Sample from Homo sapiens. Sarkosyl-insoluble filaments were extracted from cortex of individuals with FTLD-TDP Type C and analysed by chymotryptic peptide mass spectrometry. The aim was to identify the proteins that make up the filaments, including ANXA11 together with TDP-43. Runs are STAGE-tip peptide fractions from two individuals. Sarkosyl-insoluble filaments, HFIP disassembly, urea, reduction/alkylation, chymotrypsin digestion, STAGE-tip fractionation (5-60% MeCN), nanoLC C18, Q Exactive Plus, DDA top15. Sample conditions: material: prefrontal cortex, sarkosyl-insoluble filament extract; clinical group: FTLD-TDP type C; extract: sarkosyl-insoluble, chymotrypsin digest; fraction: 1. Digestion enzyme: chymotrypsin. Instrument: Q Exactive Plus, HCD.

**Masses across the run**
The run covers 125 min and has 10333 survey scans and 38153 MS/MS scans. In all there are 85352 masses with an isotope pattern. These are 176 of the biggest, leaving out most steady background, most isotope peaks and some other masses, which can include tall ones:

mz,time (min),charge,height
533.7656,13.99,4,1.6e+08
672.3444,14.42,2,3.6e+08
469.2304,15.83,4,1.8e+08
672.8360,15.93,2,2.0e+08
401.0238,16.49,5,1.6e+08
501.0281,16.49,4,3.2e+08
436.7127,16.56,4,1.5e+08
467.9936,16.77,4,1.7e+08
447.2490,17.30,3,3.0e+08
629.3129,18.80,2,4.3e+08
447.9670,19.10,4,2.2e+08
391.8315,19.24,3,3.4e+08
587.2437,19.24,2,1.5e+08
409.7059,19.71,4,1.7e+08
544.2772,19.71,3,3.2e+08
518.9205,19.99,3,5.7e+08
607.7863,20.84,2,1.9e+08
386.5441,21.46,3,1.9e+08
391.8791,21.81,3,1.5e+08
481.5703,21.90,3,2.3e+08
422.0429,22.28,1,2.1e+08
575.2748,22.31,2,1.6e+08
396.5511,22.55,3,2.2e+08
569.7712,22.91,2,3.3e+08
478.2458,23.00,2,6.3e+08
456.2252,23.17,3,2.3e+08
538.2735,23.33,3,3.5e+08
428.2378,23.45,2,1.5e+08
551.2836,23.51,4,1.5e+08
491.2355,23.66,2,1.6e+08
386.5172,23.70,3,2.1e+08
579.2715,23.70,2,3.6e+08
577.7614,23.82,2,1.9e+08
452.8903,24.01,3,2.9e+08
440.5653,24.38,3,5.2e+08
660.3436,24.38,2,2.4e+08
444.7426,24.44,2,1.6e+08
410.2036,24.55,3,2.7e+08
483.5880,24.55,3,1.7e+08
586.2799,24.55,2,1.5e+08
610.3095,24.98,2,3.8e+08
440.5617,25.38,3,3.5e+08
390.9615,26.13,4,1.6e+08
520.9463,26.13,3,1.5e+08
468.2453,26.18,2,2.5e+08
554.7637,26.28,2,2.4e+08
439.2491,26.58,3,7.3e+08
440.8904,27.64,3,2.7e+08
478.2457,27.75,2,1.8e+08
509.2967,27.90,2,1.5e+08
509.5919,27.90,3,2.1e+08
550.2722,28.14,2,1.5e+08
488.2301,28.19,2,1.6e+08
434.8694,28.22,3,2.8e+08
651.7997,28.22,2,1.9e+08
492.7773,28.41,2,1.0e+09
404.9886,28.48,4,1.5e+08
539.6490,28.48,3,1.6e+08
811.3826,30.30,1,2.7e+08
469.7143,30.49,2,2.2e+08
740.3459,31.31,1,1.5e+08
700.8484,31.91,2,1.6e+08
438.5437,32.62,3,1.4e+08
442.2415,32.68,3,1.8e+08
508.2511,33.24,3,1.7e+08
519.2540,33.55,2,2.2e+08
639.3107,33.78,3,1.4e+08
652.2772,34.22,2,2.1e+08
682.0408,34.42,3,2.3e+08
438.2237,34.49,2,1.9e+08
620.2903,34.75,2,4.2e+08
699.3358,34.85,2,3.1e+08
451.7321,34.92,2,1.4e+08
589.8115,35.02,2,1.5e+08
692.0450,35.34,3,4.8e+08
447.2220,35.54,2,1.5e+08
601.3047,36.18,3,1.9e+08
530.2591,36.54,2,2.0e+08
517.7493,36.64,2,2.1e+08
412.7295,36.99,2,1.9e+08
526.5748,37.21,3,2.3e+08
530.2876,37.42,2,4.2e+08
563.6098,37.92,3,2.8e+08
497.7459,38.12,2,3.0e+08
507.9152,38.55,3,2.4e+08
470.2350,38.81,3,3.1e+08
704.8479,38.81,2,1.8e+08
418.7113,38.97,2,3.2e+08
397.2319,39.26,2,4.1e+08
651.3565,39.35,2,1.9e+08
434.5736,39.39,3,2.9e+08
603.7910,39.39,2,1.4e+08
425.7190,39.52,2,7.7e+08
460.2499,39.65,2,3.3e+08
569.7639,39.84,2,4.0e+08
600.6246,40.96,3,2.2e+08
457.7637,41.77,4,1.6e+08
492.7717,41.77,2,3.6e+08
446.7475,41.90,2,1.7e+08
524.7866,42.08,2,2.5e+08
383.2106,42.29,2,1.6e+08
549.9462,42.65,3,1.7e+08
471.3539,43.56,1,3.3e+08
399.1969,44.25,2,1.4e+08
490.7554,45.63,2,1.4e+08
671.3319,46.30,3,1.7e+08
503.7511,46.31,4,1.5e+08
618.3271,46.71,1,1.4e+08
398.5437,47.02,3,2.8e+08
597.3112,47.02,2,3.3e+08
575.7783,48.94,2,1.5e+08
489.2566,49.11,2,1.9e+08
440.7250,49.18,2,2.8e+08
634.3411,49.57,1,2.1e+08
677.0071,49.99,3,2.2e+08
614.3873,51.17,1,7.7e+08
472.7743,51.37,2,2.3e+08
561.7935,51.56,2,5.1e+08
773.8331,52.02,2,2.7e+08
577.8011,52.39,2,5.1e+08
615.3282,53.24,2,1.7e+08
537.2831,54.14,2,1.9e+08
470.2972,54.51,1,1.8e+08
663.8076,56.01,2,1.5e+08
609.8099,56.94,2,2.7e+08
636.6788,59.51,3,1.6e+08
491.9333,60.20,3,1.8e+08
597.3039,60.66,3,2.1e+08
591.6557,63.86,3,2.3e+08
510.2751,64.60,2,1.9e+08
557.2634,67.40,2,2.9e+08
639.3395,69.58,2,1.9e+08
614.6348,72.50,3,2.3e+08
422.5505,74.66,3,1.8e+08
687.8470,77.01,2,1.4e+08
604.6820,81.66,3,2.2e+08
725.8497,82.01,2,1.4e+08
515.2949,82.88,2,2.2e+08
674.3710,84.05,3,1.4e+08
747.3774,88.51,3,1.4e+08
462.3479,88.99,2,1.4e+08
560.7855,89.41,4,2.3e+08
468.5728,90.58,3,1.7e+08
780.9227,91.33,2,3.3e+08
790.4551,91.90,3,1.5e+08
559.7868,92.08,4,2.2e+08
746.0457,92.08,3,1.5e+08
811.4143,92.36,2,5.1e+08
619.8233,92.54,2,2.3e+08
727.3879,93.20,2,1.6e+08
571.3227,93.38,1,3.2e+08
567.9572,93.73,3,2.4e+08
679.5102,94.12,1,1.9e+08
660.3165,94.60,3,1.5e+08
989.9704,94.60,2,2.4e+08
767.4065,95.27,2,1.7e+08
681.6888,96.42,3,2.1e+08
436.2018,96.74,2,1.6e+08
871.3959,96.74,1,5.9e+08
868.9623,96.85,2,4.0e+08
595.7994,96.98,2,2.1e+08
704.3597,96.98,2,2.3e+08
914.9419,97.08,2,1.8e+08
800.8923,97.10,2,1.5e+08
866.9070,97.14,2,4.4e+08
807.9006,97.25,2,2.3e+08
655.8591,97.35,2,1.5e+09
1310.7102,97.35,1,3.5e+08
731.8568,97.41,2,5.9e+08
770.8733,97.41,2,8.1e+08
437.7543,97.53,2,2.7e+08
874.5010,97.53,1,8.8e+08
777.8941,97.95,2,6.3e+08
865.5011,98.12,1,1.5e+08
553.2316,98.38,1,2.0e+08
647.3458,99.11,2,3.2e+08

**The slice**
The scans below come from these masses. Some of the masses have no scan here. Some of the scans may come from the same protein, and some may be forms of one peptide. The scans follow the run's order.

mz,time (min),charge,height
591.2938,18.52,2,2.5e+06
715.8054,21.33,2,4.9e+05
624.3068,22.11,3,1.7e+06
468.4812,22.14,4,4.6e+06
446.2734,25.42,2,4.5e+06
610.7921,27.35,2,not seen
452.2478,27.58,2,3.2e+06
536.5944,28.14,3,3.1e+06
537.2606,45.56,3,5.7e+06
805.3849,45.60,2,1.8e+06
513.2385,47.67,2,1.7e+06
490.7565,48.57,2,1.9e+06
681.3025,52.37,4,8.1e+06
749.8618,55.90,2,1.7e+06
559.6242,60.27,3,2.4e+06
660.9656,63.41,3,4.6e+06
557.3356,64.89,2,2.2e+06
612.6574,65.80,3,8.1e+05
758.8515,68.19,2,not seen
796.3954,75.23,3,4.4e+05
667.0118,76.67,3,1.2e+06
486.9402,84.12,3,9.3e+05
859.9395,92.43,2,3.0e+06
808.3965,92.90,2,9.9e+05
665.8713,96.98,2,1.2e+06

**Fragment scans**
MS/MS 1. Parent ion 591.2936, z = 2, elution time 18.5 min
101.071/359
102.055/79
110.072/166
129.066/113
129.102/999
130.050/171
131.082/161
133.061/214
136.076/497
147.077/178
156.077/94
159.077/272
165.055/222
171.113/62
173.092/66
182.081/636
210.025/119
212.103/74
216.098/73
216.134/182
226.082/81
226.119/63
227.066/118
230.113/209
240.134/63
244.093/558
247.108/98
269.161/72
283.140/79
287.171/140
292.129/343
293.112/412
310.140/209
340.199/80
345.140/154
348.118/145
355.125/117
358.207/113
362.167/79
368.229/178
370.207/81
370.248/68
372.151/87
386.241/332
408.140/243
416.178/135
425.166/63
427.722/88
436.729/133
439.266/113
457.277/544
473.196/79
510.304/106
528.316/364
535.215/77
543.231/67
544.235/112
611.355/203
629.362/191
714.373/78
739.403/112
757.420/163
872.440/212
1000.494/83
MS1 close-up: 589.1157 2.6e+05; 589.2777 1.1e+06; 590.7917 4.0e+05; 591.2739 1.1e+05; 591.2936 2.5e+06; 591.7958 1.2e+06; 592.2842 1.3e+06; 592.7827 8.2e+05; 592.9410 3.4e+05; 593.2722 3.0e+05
Proposed sequence: ASKVAATQDQY
Confidence: near certain
Protein: Sodium/calcium exchanger 1 (SLC8A1, P32418)
Marked peaks:
182.081  y1+
310.140  y2+
425.166  y3+
159.077  b2+
287.171  b3+
386.241  b4+
457.277  b5+
528.316  b6+
629.362  b7+
757.420  b8+
872.440  b9+
436.729  b9++
1000.494  b10+
292.129  y2-H2O+
293.112  y2-NH3+
408.140  y3-NH3+
535.215  y4-H2O+
269.161  b3-H2O+
368.229  b4-H2O+
439.266  b5-H2O+
510.304  b6-H2O+
611.355  b7-H2O+
739.403  b8-H2O+
370.207  b8-H2O++
427.722  b9-H2O++
131.082  a2+
171.113  int VA
173.092  int AT
212.103  int TQ-H2O
216.098  int QD-CO
216.134  int SK
230.113  int TQ
244.093  int QD
345.140  int TQD
370.248  int KVAA
372.151  int QDQ
416.178  int ATQD
473.196  int TQDQ
101.071  imm. Q
136.076  imm. Y

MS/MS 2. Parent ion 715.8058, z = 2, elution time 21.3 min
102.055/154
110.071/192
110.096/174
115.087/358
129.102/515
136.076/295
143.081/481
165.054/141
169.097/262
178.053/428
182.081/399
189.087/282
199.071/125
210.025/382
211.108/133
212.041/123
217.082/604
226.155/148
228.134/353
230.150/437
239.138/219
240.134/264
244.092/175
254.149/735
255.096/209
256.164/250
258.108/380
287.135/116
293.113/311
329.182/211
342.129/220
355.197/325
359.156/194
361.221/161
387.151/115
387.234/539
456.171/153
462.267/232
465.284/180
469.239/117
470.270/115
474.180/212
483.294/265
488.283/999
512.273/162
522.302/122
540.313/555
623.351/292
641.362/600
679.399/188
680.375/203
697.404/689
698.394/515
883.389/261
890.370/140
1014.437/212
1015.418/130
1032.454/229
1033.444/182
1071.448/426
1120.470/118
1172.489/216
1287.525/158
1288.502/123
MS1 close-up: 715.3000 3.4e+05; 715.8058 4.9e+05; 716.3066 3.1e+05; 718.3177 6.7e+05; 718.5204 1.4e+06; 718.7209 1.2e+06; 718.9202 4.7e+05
Proposed sequence: AADTGMNRSQSEY as its M+1 isotope
Confidence: near certain
Protein: WD repeat and FYVE domain-containing protein 3 (WDFY3, Q8IZQ1)
Marked peaks:
182.081  y1+
883.389  y7+
1014.437  y8+
1071.448  y9+
1172.489  y10+
1287.525  y11+
143.081  b2+
258.108  b3+
359.156  b4+
1032.454  b10+
293.113  y2-H2O+
1015.418  b10-NH3+
115.087  a2+
102.055  imm. E
136.076  imm. Y

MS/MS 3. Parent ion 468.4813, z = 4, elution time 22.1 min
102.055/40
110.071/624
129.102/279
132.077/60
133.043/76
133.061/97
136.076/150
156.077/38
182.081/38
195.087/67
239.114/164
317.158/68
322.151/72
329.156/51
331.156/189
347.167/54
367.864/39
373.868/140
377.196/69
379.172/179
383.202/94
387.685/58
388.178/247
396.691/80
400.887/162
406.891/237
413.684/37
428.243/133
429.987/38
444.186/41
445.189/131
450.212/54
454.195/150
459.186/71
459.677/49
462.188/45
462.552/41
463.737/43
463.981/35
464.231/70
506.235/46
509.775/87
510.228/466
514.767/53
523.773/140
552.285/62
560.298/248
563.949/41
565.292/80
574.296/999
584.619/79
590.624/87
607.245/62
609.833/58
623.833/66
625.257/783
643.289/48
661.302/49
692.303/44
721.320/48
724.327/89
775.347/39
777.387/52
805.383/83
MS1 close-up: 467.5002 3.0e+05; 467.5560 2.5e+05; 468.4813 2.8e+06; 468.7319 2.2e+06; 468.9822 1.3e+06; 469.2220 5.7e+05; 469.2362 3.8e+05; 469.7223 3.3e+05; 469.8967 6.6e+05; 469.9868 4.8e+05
Proposed sequence: TTRPKRDYEVDGRDY
Confidence: near certain
Protein: Disks large homolog 2 (DLG2, Q15700) (or a close relative)
Marked peaks:
182.081  y1+
510.228  y4+
625.257  y5+
724.327  y6+
590.624  y14+++
428.243  b7++
509.775  b8++
574.296  b9++
383.202  b9+++
623.833  b10++
563.949  b14+++
607.245  y5-H2O+
565.292  b9-H2O++
463.981  prec-H2O++++
329.156  int DGR
444.186  int DGRD
102.055  imm. E
136.076  imm. Y
464.231  prec-H2O++++ isotope

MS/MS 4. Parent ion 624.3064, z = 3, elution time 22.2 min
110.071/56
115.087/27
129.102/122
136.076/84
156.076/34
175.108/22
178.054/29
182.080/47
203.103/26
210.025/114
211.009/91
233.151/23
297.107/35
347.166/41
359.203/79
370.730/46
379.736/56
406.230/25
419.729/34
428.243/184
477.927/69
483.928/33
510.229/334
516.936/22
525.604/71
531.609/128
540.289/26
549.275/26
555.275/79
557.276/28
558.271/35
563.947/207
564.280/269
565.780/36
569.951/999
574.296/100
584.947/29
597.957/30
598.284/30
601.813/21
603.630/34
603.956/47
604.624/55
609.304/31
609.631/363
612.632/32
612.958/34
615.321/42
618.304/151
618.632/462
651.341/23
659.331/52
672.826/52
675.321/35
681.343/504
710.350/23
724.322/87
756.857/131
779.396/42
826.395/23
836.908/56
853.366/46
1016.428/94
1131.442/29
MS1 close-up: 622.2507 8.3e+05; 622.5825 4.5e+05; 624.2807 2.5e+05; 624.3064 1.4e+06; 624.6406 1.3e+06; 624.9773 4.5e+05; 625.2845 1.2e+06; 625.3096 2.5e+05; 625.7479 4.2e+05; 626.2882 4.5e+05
Same neutral mass as scan 3, in a different charge state and at about the same time. The peaks in common include scan 3's b7++, b9++, y1+, y4+ and y6+.
Proposed sequence: TTRPKRDYEVDGRDY
Confidence: near certain
Protein: Disks large homolog 2 (DLG2, Q15700) (or a close relative)
Marked peaks:
182.080  y1+
297.107  y2+
510.229  y4+
724.322  y6+
853.366  y7+
1016.428  y8+
756.857  y12++
203.103  b2+
359.203  b3+
370.730  b6++
428.243  b7++
574.296  b9++
681.343  b11++
826.395  y13-NH3++
419.729  b7-NH3++
565.780  b9-NH3++
615.321  b10-NH3++
672.826  b11-NH3++
779.396  b13-NH3++
836.908  b14-NH3++
175.108  a2+
618.304  prec-H2O+++
618.632  prec-NH3+++
136.076  imm. Y

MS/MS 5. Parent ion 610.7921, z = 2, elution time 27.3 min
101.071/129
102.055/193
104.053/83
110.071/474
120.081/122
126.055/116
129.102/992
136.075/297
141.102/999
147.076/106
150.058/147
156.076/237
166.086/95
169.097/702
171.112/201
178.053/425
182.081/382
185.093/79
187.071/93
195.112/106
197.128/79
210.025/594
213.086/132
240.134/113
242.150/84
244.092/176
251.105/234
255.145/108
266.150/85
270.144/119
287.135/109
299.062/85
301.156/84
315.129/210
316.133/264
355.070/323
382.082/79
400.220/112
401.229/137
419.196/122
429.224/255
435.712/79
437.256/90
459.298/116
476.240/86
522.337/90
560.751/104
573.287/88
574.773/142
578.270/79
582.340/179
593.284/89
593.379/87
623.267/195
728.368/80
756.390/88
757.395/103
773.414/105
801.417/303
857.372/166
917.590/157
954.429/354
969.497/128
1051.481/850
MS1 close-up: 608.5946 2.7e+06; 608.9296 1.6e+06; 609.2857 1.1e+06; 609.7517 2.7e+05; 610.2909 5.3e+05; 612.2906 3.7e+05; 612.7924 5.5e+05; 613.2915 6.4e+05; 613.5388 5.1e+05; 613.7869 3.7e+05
Proposed sequence: APPPPHPTQDY as its M+1 isotope
Confidence: near certain
Protein: RNA binding protein fox-1 homolog 3 (RBFOX3, A6NFN3)
Marked peaks:
182.081  y1+
623.267  y5+
857.372  y7+
954.429  y8+
1051.481  y9+
574.773  y10++
169.097  b2+
266.150  b3+
141.102  a2+
429.224  int PPPH
101.071  imm. Q
110.071  imm. H
136.075  imm. Y

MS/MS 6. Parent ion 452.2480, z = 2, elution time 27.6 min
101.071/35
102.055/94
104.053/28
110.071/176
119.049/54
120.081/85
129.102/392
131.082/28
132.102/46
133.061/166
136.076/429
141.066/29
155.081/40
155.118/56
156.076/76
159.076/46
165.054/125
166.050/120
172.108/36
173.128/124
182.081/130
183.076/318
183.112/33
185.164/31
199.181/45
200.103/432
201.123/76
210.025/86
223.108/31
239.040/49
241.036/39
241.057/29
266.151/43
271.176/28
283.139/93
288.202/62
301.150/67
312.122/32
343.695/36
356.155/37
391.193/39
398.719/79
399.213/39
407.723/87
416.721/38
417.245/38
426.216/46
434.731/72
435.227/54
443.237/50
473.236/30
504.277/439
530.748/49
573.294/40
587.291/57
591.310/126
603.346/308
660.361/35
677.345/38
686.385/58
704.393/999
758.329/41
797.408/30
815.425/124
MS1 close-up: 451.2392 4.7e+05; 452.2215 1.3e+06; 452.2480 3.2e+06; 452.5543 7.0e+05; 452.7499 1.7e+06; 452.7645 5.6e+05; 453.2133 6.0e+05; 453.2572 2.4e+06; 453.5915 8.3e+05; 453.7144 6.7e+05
Proposed sequence: AQTVSERL
Confidence: near certain
Protein: Peroxisomal succinyl-coenzyme A thioesterase (ACOT4, Q8N9L9)
Marked peaks:
132.102  y1+
288.202  y2+
417.245  y3+
504.277  y4+
603.346  y5+
704.393  y6+
200.103  b2+
301.150  b3+
271.176  y2-NH3+
686.385  y6-H2O+
343.695  y6-H2O++
815.425  y7-NH3+
407.723  y7-H2O++
183.076  b2-NH3+
283.139  b3-H2O+
172.108  a2+
173.128  int TV-CO
183.112  int TV-H2O
201.123  int TV
101.071  imm. Q
102.055  imm. E

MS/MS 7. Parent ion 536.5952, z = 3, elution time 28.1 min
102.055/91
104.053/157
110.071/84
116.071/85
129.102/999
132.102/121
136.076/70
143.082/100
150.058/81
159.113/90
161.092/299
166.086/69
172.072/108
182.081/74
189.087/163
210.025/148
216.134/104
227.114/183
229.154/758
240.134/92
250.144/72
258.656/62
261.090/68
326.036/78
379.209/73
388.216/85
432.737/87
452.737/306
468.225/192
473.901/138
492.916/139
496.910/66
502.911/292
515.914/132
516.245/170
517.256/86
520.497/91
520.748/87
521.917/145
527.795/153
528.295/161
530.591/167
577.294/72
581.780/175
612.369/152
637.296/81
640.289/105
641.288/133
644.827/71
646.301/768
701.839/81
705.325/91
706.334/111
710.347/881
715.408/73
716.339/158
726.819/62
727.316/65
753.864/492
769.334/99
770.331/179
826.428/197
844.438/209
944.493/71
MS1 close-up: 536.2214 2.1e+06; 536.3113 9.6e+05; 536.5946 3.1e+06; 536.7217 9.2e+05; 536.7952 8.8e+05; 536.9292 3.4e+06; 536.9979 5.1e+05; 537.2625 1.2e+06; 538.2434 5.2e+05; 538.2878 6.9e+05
Proposed sequence: TSKEEEERRIAEM
Confidence: near certain
Protein: Sodium/calcium exchanger 1 (SLC8A1, P32418)
Marked peaks:
150.058  y1+
388.216  y6++
452.737  y7++
517.256  y8++
581.780  y9++
646.301  y10++
710.347  y11++
473.901  y11+++
753.864  y12++
502.911  y12+++
189.087  b2+
261.090  y2-H2O+
379.209  y6-H2O++
637.296  y10-H2O++
701.839  y11-NH3++
161.092  a2+
530.591  prec-H2O+++
102.055  imm. E
104.053  imm. M

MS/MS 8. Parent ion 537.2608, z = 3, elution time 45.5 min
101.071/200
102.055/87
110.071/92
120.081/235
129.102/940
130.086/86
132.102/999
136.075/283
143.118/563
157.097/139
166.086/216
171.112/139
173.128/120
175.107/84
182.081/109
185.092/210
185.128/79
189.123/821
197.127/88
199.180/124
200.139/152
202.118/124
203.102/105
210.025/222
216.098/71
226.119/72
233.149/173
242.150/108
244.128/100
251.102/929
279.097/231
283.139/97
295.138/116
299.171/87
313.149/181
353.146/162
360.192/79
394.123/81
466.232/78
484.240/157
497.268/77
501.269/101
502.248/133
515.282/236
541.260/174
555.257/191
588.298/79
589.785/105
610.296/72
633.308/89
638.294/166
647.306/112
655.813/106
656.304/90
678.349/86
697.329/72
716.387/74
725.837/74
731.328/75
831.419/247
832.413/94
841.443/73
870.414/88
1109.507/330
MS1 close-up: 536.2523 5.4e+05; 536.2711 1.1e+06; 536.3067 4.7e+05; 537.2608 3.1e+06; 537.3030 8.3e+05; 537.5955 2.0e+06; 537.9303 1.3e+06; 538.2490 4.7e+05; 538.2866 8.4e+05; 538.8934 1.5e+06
Proposed sequence: DYDKSKDSGLPSQGL
Confidence: very likely
Protein: Disks large homolog 2 (DLG2, Q15700)
Marked peaks:
132.102  y1+
189.123  y2+
501.269  y5+
279.097  b2+
394.123  b3+
1109.507  b10+
555.257  b10++
647.306  b12++
171.112  y2-H2O+
299.171  y3-H2O+
484.240  y5-NH3+
638.294  b12-H2O++
731.328  b14-NH3++
251.102  a2+
295.138  int PSQ-H2O
313.149  int PSQ
101.071  imm. Q
136.075  imm. Y

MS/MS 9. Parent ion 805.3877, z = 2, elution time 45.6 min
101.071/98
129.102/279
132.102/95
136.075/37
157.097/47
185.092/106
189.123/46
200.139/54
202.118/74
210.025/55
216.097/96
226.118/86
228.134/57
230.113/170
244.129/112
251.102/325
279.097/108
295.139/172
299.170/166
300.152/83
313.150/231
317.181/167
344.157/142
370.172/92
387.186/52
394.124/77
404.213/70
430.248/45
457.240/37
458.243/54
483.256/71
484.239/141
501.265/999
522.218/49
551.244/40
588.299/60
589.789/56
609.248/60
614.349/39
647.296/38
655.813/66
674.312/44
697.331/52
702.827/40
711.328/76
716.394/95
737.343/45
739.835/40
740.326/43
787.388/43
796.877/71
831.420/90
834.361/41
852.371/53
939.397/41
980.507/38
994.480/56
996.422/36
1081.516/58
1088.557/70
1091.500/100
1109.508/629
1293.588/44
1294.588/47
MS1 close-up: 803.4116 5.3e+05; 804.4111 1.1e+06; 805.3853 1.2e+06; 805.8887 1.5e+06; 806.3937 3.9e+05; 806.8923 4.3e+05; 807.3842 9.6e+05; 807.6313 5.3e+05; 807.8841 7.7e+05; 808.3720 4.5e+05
The same neutral mass as scan 8, in a different charge state and at about the same time. Shared peaks include that scan's b2+, b3+, b10+, b12++, y1+, y2+ and y5+.
Proposed sequence: DYDKSKDSGLPSQGL
Confidence: near certain
Protein: Disks large homolog 2 (DLG2, Q15700)
Marked peaks:
132.102  y1+
189.123  y2+
317.181  y3+
404.213  y4+
501.265  y5+
614.349  y6+
1088.557  y11+
279.097  b2+
394.124  b3+
522.218  b4+
609.248  b5+
737.343  b6+
852.371  b7+
939.397  b8+
996.422  b9+
1109.508  b10+
1293.588  b12+
647.296  b12++
711.328  b13++
739.835  b14++
299.170  y3-H2O+
300.152  y3-NH3+
387.186  y4-NH3+
483.256  y5-H2O+
484.239  y5-NH3+
834.361  b7-H2O+
1091.500  b10-H2O+
251.102  a2+
1081.516  a10+
796.877  prec-NH3++
157.097  int PS-CO
185.092  int PS
216.097  int SQ
244.129  int DK
295.139  int PSQ-H2O
313.150  int PSQ
370.172  int PSQG
101.071  imm. Q
136.075  imm. Y
1294.588  b12+ isotope

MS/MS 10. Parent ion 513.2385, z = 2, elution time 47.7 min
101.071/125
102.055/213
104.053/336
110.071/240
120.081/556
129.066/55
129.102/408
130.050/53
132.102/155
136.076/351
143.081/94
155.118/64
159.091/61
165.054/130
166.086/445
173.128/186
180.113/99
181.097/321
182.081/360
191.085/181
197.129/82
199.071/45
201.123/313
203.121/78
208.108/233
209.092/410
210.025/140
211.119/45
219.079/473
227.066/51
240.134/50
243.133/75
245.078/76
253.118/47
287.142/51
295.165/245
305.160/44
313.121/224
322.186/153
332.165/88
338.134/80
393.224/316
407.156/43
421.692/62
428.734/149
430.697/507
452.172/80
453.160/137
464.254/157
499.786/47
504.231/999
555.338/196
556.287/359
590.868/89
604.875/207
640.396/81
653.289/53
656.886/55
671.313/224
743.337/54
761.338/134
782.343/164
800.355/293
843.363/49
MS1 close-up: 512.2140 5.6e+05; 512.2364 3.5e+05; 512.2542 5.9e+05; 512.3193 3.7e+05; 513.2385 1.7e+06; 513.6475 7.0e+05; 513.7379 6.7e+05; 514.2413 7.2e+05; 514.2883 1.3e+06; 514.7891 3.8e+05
Proposed sequence: QPEDYARF
Confidence: near certain
Protein: Disks large homolog 2 (DLG2, Q15700)
Marked peaks:
166.086  y1+
322.186  y2+
393.224  y3+
556.287  y4+
671.313  y5+
800.355  y6+
430.697  b7++
305.160  y2-NH3+
782.343  y6-H2O+
208.108  b2-H2O+
209.092  b2-NH3+
338.134  b3-NH3+
452.172  b4-H2O+
453.160  b4-NH3+
843.363  b7-NH3+
421.692  b7-H2O++
101.071  a1+
504.231  prec-H2O++
227.066  int ED-H2O
245.078  int ED
102.055  imm. E
120.081  imm. F
136.076  imm. Y

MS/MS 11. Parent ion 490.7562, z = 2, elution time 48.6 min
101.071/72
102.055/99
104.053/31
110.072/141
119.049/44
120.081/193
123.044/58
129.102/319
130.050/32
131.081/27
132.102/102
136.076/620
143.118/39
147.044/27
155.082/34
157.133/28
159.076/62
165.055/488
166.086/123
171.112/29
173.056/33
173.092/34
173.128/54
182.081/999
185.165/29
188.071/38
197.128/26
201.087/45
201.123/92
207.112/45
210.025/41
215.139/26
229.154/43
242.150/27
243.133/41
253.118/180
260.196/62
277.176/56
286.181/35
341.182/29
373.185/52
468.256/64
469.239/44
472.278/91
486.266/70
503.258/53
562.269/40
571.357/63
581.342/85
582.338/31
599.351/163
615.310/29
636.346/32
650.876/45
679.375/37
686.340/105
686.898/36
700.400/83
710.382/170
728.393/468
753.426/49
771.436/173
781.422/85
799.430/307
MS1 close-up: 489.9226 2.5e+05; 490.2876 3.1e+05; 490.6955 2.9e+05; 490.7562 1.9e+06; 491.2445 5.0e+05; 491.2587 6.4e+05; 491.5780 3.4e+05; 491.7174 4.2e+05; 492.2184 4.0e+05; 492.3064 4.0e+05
Proposed sequence: ESRLIEAY
Confidence: near certain
Protein: BRO1 domain-containing protein BROX (BROX, Q5VW32)
Marked peaks:
182.081  y1+
253.118  y2+
373.185  b3+
486.266  b4+
599.351  b5+
728.393  b6+
799.430  b7+
468.256  b4-H2O+
469.239  b4-NH3+
581.342  b5-H2O+
710.382  b6-H2O+
781.422  b7-H2O+
102.055  a1+
571.357  a5+
700.400  a6+
771.436  a7+
173.092  int EA-CO
201.087  int EA
215.139  int IE-CO
243.133  int IE
136.076  imm. Y

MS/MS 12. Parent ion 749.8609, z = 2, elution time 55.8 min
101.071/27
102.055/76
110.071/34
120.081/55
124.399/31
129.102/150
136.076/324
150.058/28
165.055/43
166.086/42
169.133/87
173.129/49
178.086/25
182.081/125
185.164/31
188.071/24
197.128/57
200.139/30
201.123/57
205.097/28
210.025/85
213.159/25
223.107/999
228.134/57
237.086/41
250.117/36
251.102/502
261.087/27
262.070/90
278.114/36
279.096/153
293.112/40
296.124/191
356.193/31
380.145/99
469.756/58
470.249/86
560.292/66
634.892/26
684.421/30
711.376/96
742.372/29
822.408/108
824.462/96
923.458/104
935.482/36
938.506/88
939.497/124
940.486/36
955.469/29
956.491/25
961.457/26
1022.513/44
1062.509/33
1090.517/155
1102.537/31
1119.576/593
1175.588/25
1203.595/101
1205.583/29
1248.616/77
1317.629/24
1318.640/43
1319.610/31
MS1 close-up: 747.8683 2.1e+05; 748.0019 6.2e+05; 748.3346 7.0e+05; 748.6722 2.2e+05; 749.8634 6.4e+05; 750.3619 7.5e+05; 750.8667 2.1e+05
Proposed sequence: SYEPVTRQEINY
Confidence: near certain
Protein: Disks large homolog 2 (DLG2, Q15700)
Marked peaks:
182.081  y1+
296.124  y2+
822.408  y6+
923.458  y7+
1022.513  y8+
1119.576  y9+
560.292  y9++
1248.616  y10+
251.102  b2+
380.145  b3+
1090.517  b9+
1203.595  b10+
1317.629  b11+
278.114  y2-H2O+
279.096  y2-NH3+
1102.537  y9-NH3+
223.107  a2+
169.133  int PV-CO
173.129  int VT-CO
197.128  int PV
200.139  int IN-CO
201.123  int VT
228.134  int IN
293.112  int YE
711.376  int PVTRQE
101.071  imm. Q
102.055  imm. E
136.076  imm. Y

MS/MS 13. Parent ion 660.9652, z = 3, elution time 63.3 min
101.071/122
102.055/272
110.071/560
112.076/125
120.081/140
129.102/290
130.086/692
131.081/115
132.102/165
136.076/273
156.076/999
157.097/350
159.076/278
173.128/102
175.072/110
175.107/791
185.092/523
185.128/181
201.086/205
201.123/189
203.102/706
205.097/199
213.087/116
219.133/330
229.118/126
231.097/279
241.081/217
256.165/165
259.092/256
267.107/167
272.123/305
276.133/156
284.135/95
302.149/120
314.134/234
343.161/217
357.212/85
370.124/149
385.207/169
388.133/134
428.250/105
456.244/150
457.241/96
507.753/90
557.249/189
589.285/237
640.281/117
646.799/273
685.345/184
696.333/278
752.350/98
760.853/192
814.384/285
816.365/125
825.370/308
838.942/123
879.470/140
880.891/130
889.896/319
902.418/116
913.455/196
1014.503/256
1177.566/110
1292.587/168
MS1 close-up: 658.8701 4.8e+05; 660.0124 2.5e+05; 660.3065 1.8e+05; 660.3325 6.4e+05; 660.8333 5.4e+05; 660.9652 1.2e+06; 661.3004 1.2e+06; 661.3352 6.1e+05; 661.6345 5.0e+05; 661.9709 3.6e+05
Proposed sequence: TTEEEVDYTVEKC(+57.02)IQH
Confidence: near certain
Protein: Cysteine desulfurase (NFS1, Q9Y697)
Marked peaks:
156.076  y1+
284.135  y2+
557.249  y4+
685.345  y5+
814.384  y6+
913.455  y7+
1014.503  y8+
507.753  y8++
1177.566  y9+
589.285  y9++
1292.587  y10+
646.799  y10++
696.333  y11++
760.853  y12++
825.370  y13++
889.896  y14++
203.102  b2+
267.107  y2-NH3+
816.365  y13-H2O++
880.891  y14-H2O++
185.092  b2-H2O+
314.134  b3-H2O+
175.107  a2+
173.128  int TV-CO
201.123  int TV
213.087  int TE-H2O
229.118  int EV
231.097  int TE
241.081  int EE-H2O
259.092  int EE
357.212  int VEK
370.124  int EEE-H2O
388.133  int EEE
101.071  imm. Q
102.055  imm. E
110.071  imm. H
136.076  imm. Y

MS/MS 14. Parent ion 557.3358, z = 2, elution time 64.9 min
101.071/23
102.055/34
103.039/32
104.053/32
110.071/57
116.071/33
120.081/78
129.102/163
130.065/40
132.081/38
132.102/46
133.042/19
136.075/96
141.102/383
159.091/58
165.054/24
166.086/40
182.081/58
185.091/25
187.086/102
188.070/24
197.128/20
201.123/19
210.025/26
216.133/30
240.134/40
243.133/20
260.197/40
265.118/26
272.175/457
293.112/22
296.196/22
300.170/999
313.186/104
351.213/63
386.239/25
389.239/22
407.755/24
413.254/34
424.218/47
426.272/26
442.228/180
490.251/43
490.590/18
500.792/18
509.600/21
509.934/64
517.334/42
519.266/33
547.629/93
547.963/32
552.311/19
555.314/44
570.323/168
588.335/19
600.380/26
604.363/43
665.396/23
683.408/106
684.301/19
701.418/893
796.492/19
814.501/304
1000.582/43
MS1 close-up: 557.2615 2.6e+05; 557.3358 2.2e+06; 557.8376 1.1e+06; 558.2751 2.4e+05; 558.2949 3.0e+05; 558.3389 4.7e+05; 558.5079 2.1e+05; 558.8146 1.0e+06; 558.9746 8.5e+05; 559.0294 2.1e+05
Proposed sequence: IWIPSKEKL
Confidence: near certain
Protein: Disks large homolog 2 (DLG2, Q15700)
Marked peaks:
132.102  y1+
260.197  y2+
389.239  y3+
517.334  y4+
604.363  y5+
701.418  y6+
351.213  y6++
814.501  y7+
407.755  y7++
1000.582  y8+
500.792  y8++
300.170  b2+
413.254  b3+
683.408  y6-H2O+
796.492  y7-H2O+
272.175  a2+
185.091  int PS
216.133  int SK
313.186  int PSK
386.239  int KEK
426.272  int IPSK
442.228  int PSKE
570.323  int PSKEK
102.055  imm. E
159.091  imm. W

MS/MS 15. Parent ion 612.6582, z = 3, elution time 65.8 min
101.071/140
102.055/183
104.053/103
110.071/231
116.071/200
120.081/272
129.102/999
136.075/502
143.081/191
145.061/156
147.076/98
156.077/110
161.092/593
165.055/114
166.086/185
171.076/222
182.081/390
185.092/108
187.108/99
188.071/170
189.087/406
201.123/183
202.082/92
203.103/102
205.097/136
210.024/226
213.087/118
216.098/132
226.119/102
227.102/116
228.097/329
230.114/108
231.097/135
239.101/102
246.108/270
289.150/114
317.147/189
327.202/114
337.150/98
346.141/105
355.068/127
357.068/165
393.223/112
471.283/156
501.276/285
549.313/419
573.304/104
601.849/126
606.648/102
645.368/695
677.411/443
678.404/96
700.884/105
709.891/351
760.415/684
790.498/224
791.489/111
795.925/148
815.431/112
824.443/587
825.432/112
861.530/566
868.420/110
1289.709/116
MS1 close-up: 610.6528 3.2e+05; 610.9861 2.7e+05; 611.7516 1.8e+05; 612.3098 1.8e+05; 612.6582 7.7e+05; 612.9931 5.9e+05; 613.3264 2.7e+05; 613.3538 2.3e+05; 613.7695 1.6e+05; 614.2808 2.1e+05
Proposed sequence: TSGATESNNIAIKGVARF
Confidence: near certain
Protein: Cysteine desulfurase (NFS1, Q9Y697)
Marked peaks:
166.086  y1+
393.223  y3+
549.313  y5+
677.411  y6+
790.498  y7+
861.530  y8+
601.849  y11++
645.368  y12++
709.891  y13++
760.415  y14++
795.925  y15++
824.443  y16++
189.087  b2+
246.108  b3+
317.147  b4+
700.884  y13-H2O++
815.431  y16-H2O++
171.076  b2-H2O+
228.097  b3-H2O+
161.092  a2+
289.150  a4+
606.648  prec-H2O+++
145.061  int SG
202.082  int SN
203.103  int TE-CO
213.087  int TE-H2O
216.098  int SGA
230.114  int GAT
231.097  int TE
102.055  imm. E
120.081  imm. F

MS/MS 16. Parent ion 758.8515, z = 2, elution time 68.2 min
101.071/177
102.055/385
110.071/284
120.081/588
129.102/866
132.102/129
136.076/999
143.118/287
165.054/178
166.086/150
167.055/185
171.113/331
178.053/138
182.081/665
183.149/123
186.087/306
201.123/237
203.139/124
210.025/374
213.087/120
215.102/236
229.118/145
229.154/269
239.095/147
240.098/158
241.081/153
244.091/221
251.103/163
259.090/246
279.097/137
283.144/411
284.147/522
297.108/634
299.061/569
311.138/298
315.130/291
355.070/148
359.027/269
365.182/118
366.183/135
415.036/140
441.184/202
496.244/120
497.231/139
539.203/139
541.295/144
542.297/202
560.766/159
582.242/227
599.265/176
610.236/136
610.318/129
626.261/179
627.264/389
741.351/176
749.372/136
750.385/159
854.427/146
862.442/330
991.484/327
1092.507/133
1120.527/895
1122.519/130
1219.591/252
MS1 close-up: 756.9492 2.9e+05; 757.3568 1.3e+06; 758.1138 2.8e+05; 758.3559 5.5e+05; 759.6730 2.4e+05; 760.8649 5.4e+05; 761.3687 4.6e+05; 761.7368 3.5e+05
Proposed sequence: GIGRFTTEEEVDY as its M+1 isotope
Confidence: near certain
Protein: Cysteine desulfurase (NFS1, Q9Y697)
Marked peaks:
182.081  y1+
297.108  y2+
171.113  b2+
862.442  b8+
991.484  b9+
496.244  b9++
1120.527  b10+
560.766  b10++
1219.591  b11+
279.097  y2-H2O+
143.118  a2+
102.055  imm. E
120.081  imm. F
136.076  imm. Y

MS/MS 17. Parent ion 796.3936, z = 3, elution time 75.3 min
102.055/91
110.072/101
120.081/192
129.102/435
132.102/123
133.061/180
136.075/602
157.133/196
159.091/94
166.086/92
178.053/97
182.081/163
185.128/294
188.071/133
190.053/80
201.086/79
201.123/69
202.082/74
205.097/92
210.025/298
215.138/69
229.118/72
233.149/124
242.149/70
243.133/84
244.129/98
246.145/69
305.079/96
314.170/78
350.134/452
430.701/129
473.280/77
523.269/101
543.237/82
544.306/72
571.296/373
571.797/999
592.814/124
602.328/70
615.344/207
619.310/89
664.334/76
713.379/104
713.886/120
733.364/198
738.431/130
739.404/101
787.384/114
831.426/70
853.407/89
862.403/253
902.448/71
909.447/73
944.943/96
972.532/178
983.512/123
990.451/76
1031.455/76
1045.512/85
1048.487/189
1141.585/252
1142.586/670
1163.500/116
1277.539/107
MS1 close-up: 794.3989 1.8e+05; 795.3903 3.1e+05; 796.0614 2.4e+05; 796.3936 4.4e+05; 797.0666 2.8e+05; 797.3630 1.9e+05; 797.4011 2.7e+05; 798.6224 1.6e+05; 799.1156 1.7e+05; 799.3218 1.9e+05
Proposed sequence: SNVKVSSEASEDGILEANHVSTL as its M+1 isotope
Confidence: very likely
Protein: Sodium/calcium exchanger 1 (SLC8A1, P32418)
Marked peaks:
132.102  y1+
233.149  y2+
983.512  y9+
202.082  b2+
615.344  b6+
831.426  b8+
902.448  b9+
215.138  y2-H2O+
853.407  y8-NH3+
102.055  imm. E
110.072  imm. H

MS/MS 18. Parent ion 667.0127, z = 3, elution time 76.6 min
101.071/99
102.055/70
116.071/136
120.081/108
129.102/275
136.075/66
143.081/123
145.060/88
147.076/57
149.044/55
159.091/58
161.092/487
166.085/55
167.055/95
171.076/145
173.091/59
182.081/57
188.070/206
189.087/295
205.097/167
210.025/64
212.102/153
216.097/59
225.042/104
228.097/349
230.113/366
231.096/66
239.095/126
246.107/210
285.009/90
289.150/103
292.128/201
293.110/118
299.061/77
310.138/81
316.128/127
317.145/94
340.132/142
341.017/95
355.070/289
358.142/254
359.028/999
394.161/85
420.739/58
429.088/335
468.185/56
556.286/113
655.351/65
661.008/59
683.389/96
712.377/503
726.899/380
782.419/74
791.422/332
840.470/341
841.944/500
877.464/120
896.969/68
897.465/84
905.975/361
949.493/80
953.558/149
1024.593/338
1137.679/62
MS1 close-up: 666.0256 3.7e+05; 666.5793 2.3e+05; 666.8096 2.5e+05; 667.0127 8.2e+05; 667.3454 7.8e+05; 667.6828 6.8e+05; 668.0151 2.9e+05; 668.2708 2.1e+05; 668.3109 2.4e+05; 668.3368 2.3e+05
Against scan 15, this peptide measures about 163.06 Da heavier. Recurring here: scan 15's b2+, b3+ and b4+. Moved by the same mass: that scan's y3+ to 556.286 (y4+ here), y5+ to 712.377 (y6+ here), y6+ to 840.470 (y7+ here), y7+ to 953.558 (y8+ here), y8+ to 1024.593 (y9+ here).
Proposed sequence: TSGATESNNIAIKGVARFY
Confidence: near certain
Protein: Cysteine desulfurase (NFS1, Q9Y697)
Marked peaks:
182.081  y1+
556.286  y4+
655.351  y5+
712.377  y6+
840.470  y7+
420.739  y7++
953.558  y8+
1024.593  y9+
1137.679  y10+
683.389  y12++
726.899  y13++
791.422  y14++
841.944  y15++
877.464  y16++
905.975  y17++
949.493  y18++
189.087  b2+
246.107  b3+
317.145  b4+
782.419  y14-H2O++
896.969  y17-H2O++
897.465  y17-NH3++
171.076  b2-H2O+
228.097  b3-H2O+
161.092  a2+
289.150  a4+
661.008  prec-H2O+++
145.060  int SG
173.091  int AT
212.102  int GAT-H2O
216.097  int SGA
230.113  int GAT
231.096  int TE
102.055  imm. E
120.081  imm. F
136.075  imm. Y

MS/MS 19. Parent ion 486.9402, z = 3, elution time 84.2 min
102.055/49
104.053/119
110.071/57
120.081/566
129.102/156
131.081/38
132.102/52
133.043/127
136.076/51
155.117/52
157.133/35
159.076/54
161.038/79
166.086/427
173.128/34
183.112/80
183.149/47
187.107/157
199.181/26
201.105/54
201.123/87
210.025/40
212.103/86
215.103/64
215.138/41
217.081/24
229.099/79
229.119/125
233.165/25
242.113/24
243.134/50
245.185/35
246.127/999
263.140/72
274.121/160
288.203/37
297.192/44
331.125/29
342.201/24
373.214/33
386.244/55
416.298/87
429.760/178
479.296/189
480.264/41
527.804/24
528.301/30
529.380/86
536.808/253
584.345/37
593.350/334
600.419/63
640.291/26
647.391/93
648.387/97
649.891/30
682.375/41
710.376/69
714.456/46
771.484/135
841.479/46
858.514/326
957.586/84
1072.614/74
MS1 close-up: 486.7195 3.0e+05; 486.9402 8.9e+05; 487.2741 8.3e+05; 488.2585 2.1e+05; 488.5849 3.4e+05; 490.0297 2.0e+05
Proposed sequence: C(+57.02)ILDVSGNAIKRL
Confidence: near certain
Protein: Disks large homolog 2 (DLG2, Q15700) (or a close relative)
Marked peaks:
132.102  y1+
288.203  y2+
416.298  y3+
529.380  y4+
600.419  y5+
714.456  y6+
771.484  y7+
386.244  y7++
858.514  y8+
429.760  y8++
957.586  y9+
479.296  y9++
1072.614  y10+
536.808  y10++
593.350  y11++
649.891  y12++
274.121  b2+
841.479  y8-NH3+
527.804  y10-H2O++
528.301  y10-NH3++
584.345  y11-H2O++
133.043  a1+
246.127  a2+
187.107  int VS
201.123  int LD-CO
215.103  int DV
229.119  int LD
342.201  int ILD

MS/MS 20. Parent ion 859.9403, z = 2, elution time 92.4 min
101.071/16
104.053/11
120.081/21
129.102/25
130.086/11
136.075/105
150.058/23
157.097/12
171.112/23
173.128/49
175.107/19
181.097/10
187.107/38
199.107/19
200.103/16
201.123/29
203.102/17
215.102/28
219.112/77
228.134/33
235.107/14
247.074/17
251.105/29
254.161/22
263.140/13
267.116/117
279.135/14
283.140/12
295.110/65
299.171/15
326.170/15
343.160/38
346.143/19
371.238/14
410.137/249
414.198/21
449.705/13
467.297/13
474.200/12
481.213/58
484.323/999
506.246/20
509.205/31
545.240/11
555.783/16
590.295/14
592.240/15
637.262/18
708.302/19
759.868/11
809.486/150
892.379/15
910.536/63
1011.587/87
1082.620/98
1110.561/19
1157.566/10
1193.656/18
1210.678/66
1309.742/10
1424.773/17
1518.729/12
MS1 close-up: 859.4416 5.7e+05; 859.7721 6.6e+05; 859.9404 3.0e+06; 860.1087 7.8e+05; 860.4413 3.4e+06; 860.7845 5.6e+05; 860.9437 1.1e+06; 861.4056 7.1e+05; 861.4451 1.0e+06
Proposed sequence: YMDVQATTPLDPRVL
Confidence: near certain
Protein: Cysteine desulfurase (NFS1, Q9Y697)
Marked peaks:
484.323  y4+
809.486  y7+
910.536  y8+
1011.587  y9+
1082.620  y10+
1210.678  y11+
1309.742  y12+
1424.773  y13+
295.110  b2+
410.137  b3+
509.205  b4+
637.262  b5+
708.302  b6+
467.297  y4-NH3+
1193.656  y11-NH3+
892.379  b8-H2O+
267.116  a2+
481.213  a4+
171.112  int TP-CO
175.107  int TT-CO
181.097  int TP-H2O
187.107  int DV-CO
199.107  int TP
200.103  int QA
203.102  int TT
215.102  int DV
228.134  int VQ
247.074  int MD
254.161  int PR
299.171  int VQA
326.170  int PLD
343.160  int DVQ
346.143  int MDV
414.198  int DVQA
474.200  int MDVQ
101.071  imm. Q
104.053  imm. M
136.075  imm. Y

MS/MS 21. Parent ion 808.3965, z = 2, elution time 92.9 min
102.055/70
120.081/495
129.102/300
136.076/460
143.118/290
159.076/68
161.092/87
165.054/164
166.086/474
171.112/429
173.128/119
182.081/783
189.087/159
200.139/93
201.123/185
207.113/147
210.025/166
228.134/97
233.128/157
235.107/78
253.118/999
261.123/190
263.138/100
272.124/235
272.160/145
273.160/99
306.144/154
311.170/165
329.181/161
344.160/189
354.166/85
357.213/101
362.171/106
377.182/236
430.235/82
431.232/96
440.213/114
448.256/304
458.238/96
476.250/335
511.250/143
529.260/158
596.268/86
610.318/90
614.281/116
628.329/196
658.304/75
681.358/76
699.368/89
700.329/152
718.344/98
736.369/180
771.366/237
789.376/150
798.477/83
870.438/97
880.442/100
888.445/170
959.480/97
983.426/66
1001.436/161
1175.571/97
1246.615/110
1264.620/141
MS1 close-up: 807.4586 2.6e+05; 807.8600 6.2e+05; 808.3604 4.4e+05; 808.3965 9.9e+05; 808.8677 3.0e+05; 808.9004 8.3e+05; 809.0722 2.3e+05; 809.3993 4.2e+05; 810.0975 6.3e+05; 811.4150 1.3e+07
Proposed sequence: AVTGFPYPTTGTAVAY
Confidence: very likely
Protein: RNA binding protein fox-1 homolog 3 (RBFOX3, A6NFN3)
Marked peaks:
182.081  y1+
253.118  y2+
880.442  y9+
171.112  b2+
272.160  b3+
329.181  b4+
476.250  b5+
736.369  b7+
1264.620  b13+
235.107  y2-H2O+
311.170  b4-H2O+
458.238  b5-H2O+
1175.571  b12-H2O+
1246.615  b13-H2O+
143.118  a2+
448.256  a5+
159.076  int TG
173.128  int VT-CO
201.123  int VT
233.128  int PY-CO
261.123  int PY
306.144  int TGF
344.160  int YPT-H2O
362.171  int YPT
529.260  int PTTGTA
120.081  imm. F
136.076  imm. Y

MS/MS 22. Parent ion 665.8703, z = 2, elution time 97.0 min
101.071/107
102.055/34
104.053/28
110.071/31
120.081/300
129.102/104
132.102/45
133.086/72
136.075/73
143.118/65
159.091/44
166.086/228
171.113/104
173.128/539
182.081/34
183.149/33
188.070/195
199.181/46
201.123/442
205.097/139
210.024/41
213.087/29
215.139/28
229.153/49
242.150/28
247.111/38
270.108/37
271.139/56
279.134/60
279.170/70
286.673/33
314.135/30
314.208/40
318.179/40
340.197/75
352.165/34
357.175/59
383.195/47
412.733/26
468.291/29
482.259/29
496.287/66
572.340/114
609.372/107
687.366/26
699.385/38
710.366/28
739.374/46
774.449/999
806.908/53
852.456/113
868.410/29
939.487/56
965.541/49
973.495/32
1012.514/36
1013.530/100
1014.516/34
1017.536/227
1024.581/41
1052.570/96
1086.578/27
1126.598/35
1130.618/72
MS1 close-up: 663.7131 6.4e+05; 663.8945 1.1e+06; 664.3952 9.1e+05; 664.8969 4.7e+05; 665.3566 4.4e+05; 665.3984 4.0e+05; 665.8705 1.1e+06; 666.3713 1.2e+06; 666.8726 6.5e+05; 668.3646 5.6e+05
Proposed sequence: SLIGADPREIIF
Confidence: near certain
Protein: Cysteine desulfurase (NFS1, Q9Y697)
Marked peaks:
166.086  y1+
279.170  y2+
774.449  y6+
1017.536  y9+
1130.618  y10+
201.123  b2+
314.208  b3+
939.487  b9+
1052.570  b10+
173.128  a2+
1024.581  a10+
143.118  int IG-CO
171.113  int IG
213.087  int DP
242.150  int IGA
357.175  int IGAD
496.287  int PREI
609.372  int PREII
102.055  imm. E
120.081  imm. F

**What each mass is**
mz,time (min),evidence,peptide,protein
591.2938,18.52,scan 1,ASKVAATQDQY,SLC8A1
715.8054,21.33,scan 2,AADTGMNRSQSEY as its M+1 isotope,WDFY3
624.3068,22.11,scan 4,TTRPKRDYEVDGRDY,DLG2 (or a close relative)
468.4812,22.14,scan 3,TTRPKRDYEVDGRDY,DLG2 (or a close relative)
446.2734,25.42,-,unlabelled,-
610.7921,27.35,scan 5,APPPPHPTQDY as its M+1 isotope,RBFOX3
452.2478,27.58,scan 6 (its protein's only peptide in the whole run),AQTVSERL,ACOT4 (rests on one peptide)
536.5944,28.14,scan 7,TSKEEEERRIAEM,SLC8A1
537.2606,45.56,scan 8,DYDKSKDSGLPSQGL,DLG2
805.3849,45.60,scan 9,DYDKSKDSGLPSQGL,DLG2
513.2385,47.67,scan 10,QPEDYARF,DLG2
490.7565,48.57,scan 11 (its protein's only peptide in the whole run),ESRLIEAY,BROX (rests on one peptide)
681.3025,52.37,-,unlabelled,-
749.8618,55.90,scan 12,SYEPVTRQEINY,DLG2
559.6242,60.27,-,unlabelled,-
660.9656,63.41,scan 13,TTEEEVDYTVEKC(+57.02)IQH,NFS1
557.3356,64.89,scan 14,IWIPSKEKL,DLG2
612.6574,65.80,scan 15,TSGATESNNIAIKGVARF,NFS1
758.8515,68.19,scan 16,GIGRFTTEEEVDY as its M+1 isotope,NFS1
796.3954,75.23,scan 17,SNVKVSSEASEDGILEANHVSTL as its M+1 isotope,SLC8A1
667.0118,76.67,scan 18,TSGATESNNIAIKGVARFY,NFS1
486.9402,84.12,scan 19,C(+57.02)ILDVSGNAIKRL,DLG2 (or a close relative)
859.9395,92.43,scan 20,YMDVQATTPLDPRVL,NFS1
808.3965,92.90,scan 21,AVTGFPYPTTGTAVAY,RBFOX3
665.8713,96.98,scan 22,SLIGADPREIIF,NFS1

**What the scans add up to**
- Scans 1, 7 and 17: 3 peptides of Sodium/calcium exchanger 1 (SLC8A1, P32418). These scans cover residues 496-518, 689-701 and 852-862 of its 973 residues.
- Scans 3, 4, 8, 9, 10, 12, 14 and 19: 6 peptides of Disks large homolog 2 (DLG2, Q15700). These scans cover residues 501-508, 546-560, 668-679, 712-726, 772-784 and 862-870 of its 870 residues. 2 of the peptides could also come from a close relative.
- Scans 5 and 21: 2 peptides of RNA binding protein fox-1 homolog 3 (RBFOX3, A6NFN3). These scans cover residues 23-33 and 207-222 of its 312 residues.
- Scans 13, 15, 16, 18, 20 and 22: 6 peptides of Cysteine desulfurase (NFS1, Q9Y697). These scans cover residues 60-74, 112-142 and 409-429 of its 457 residues.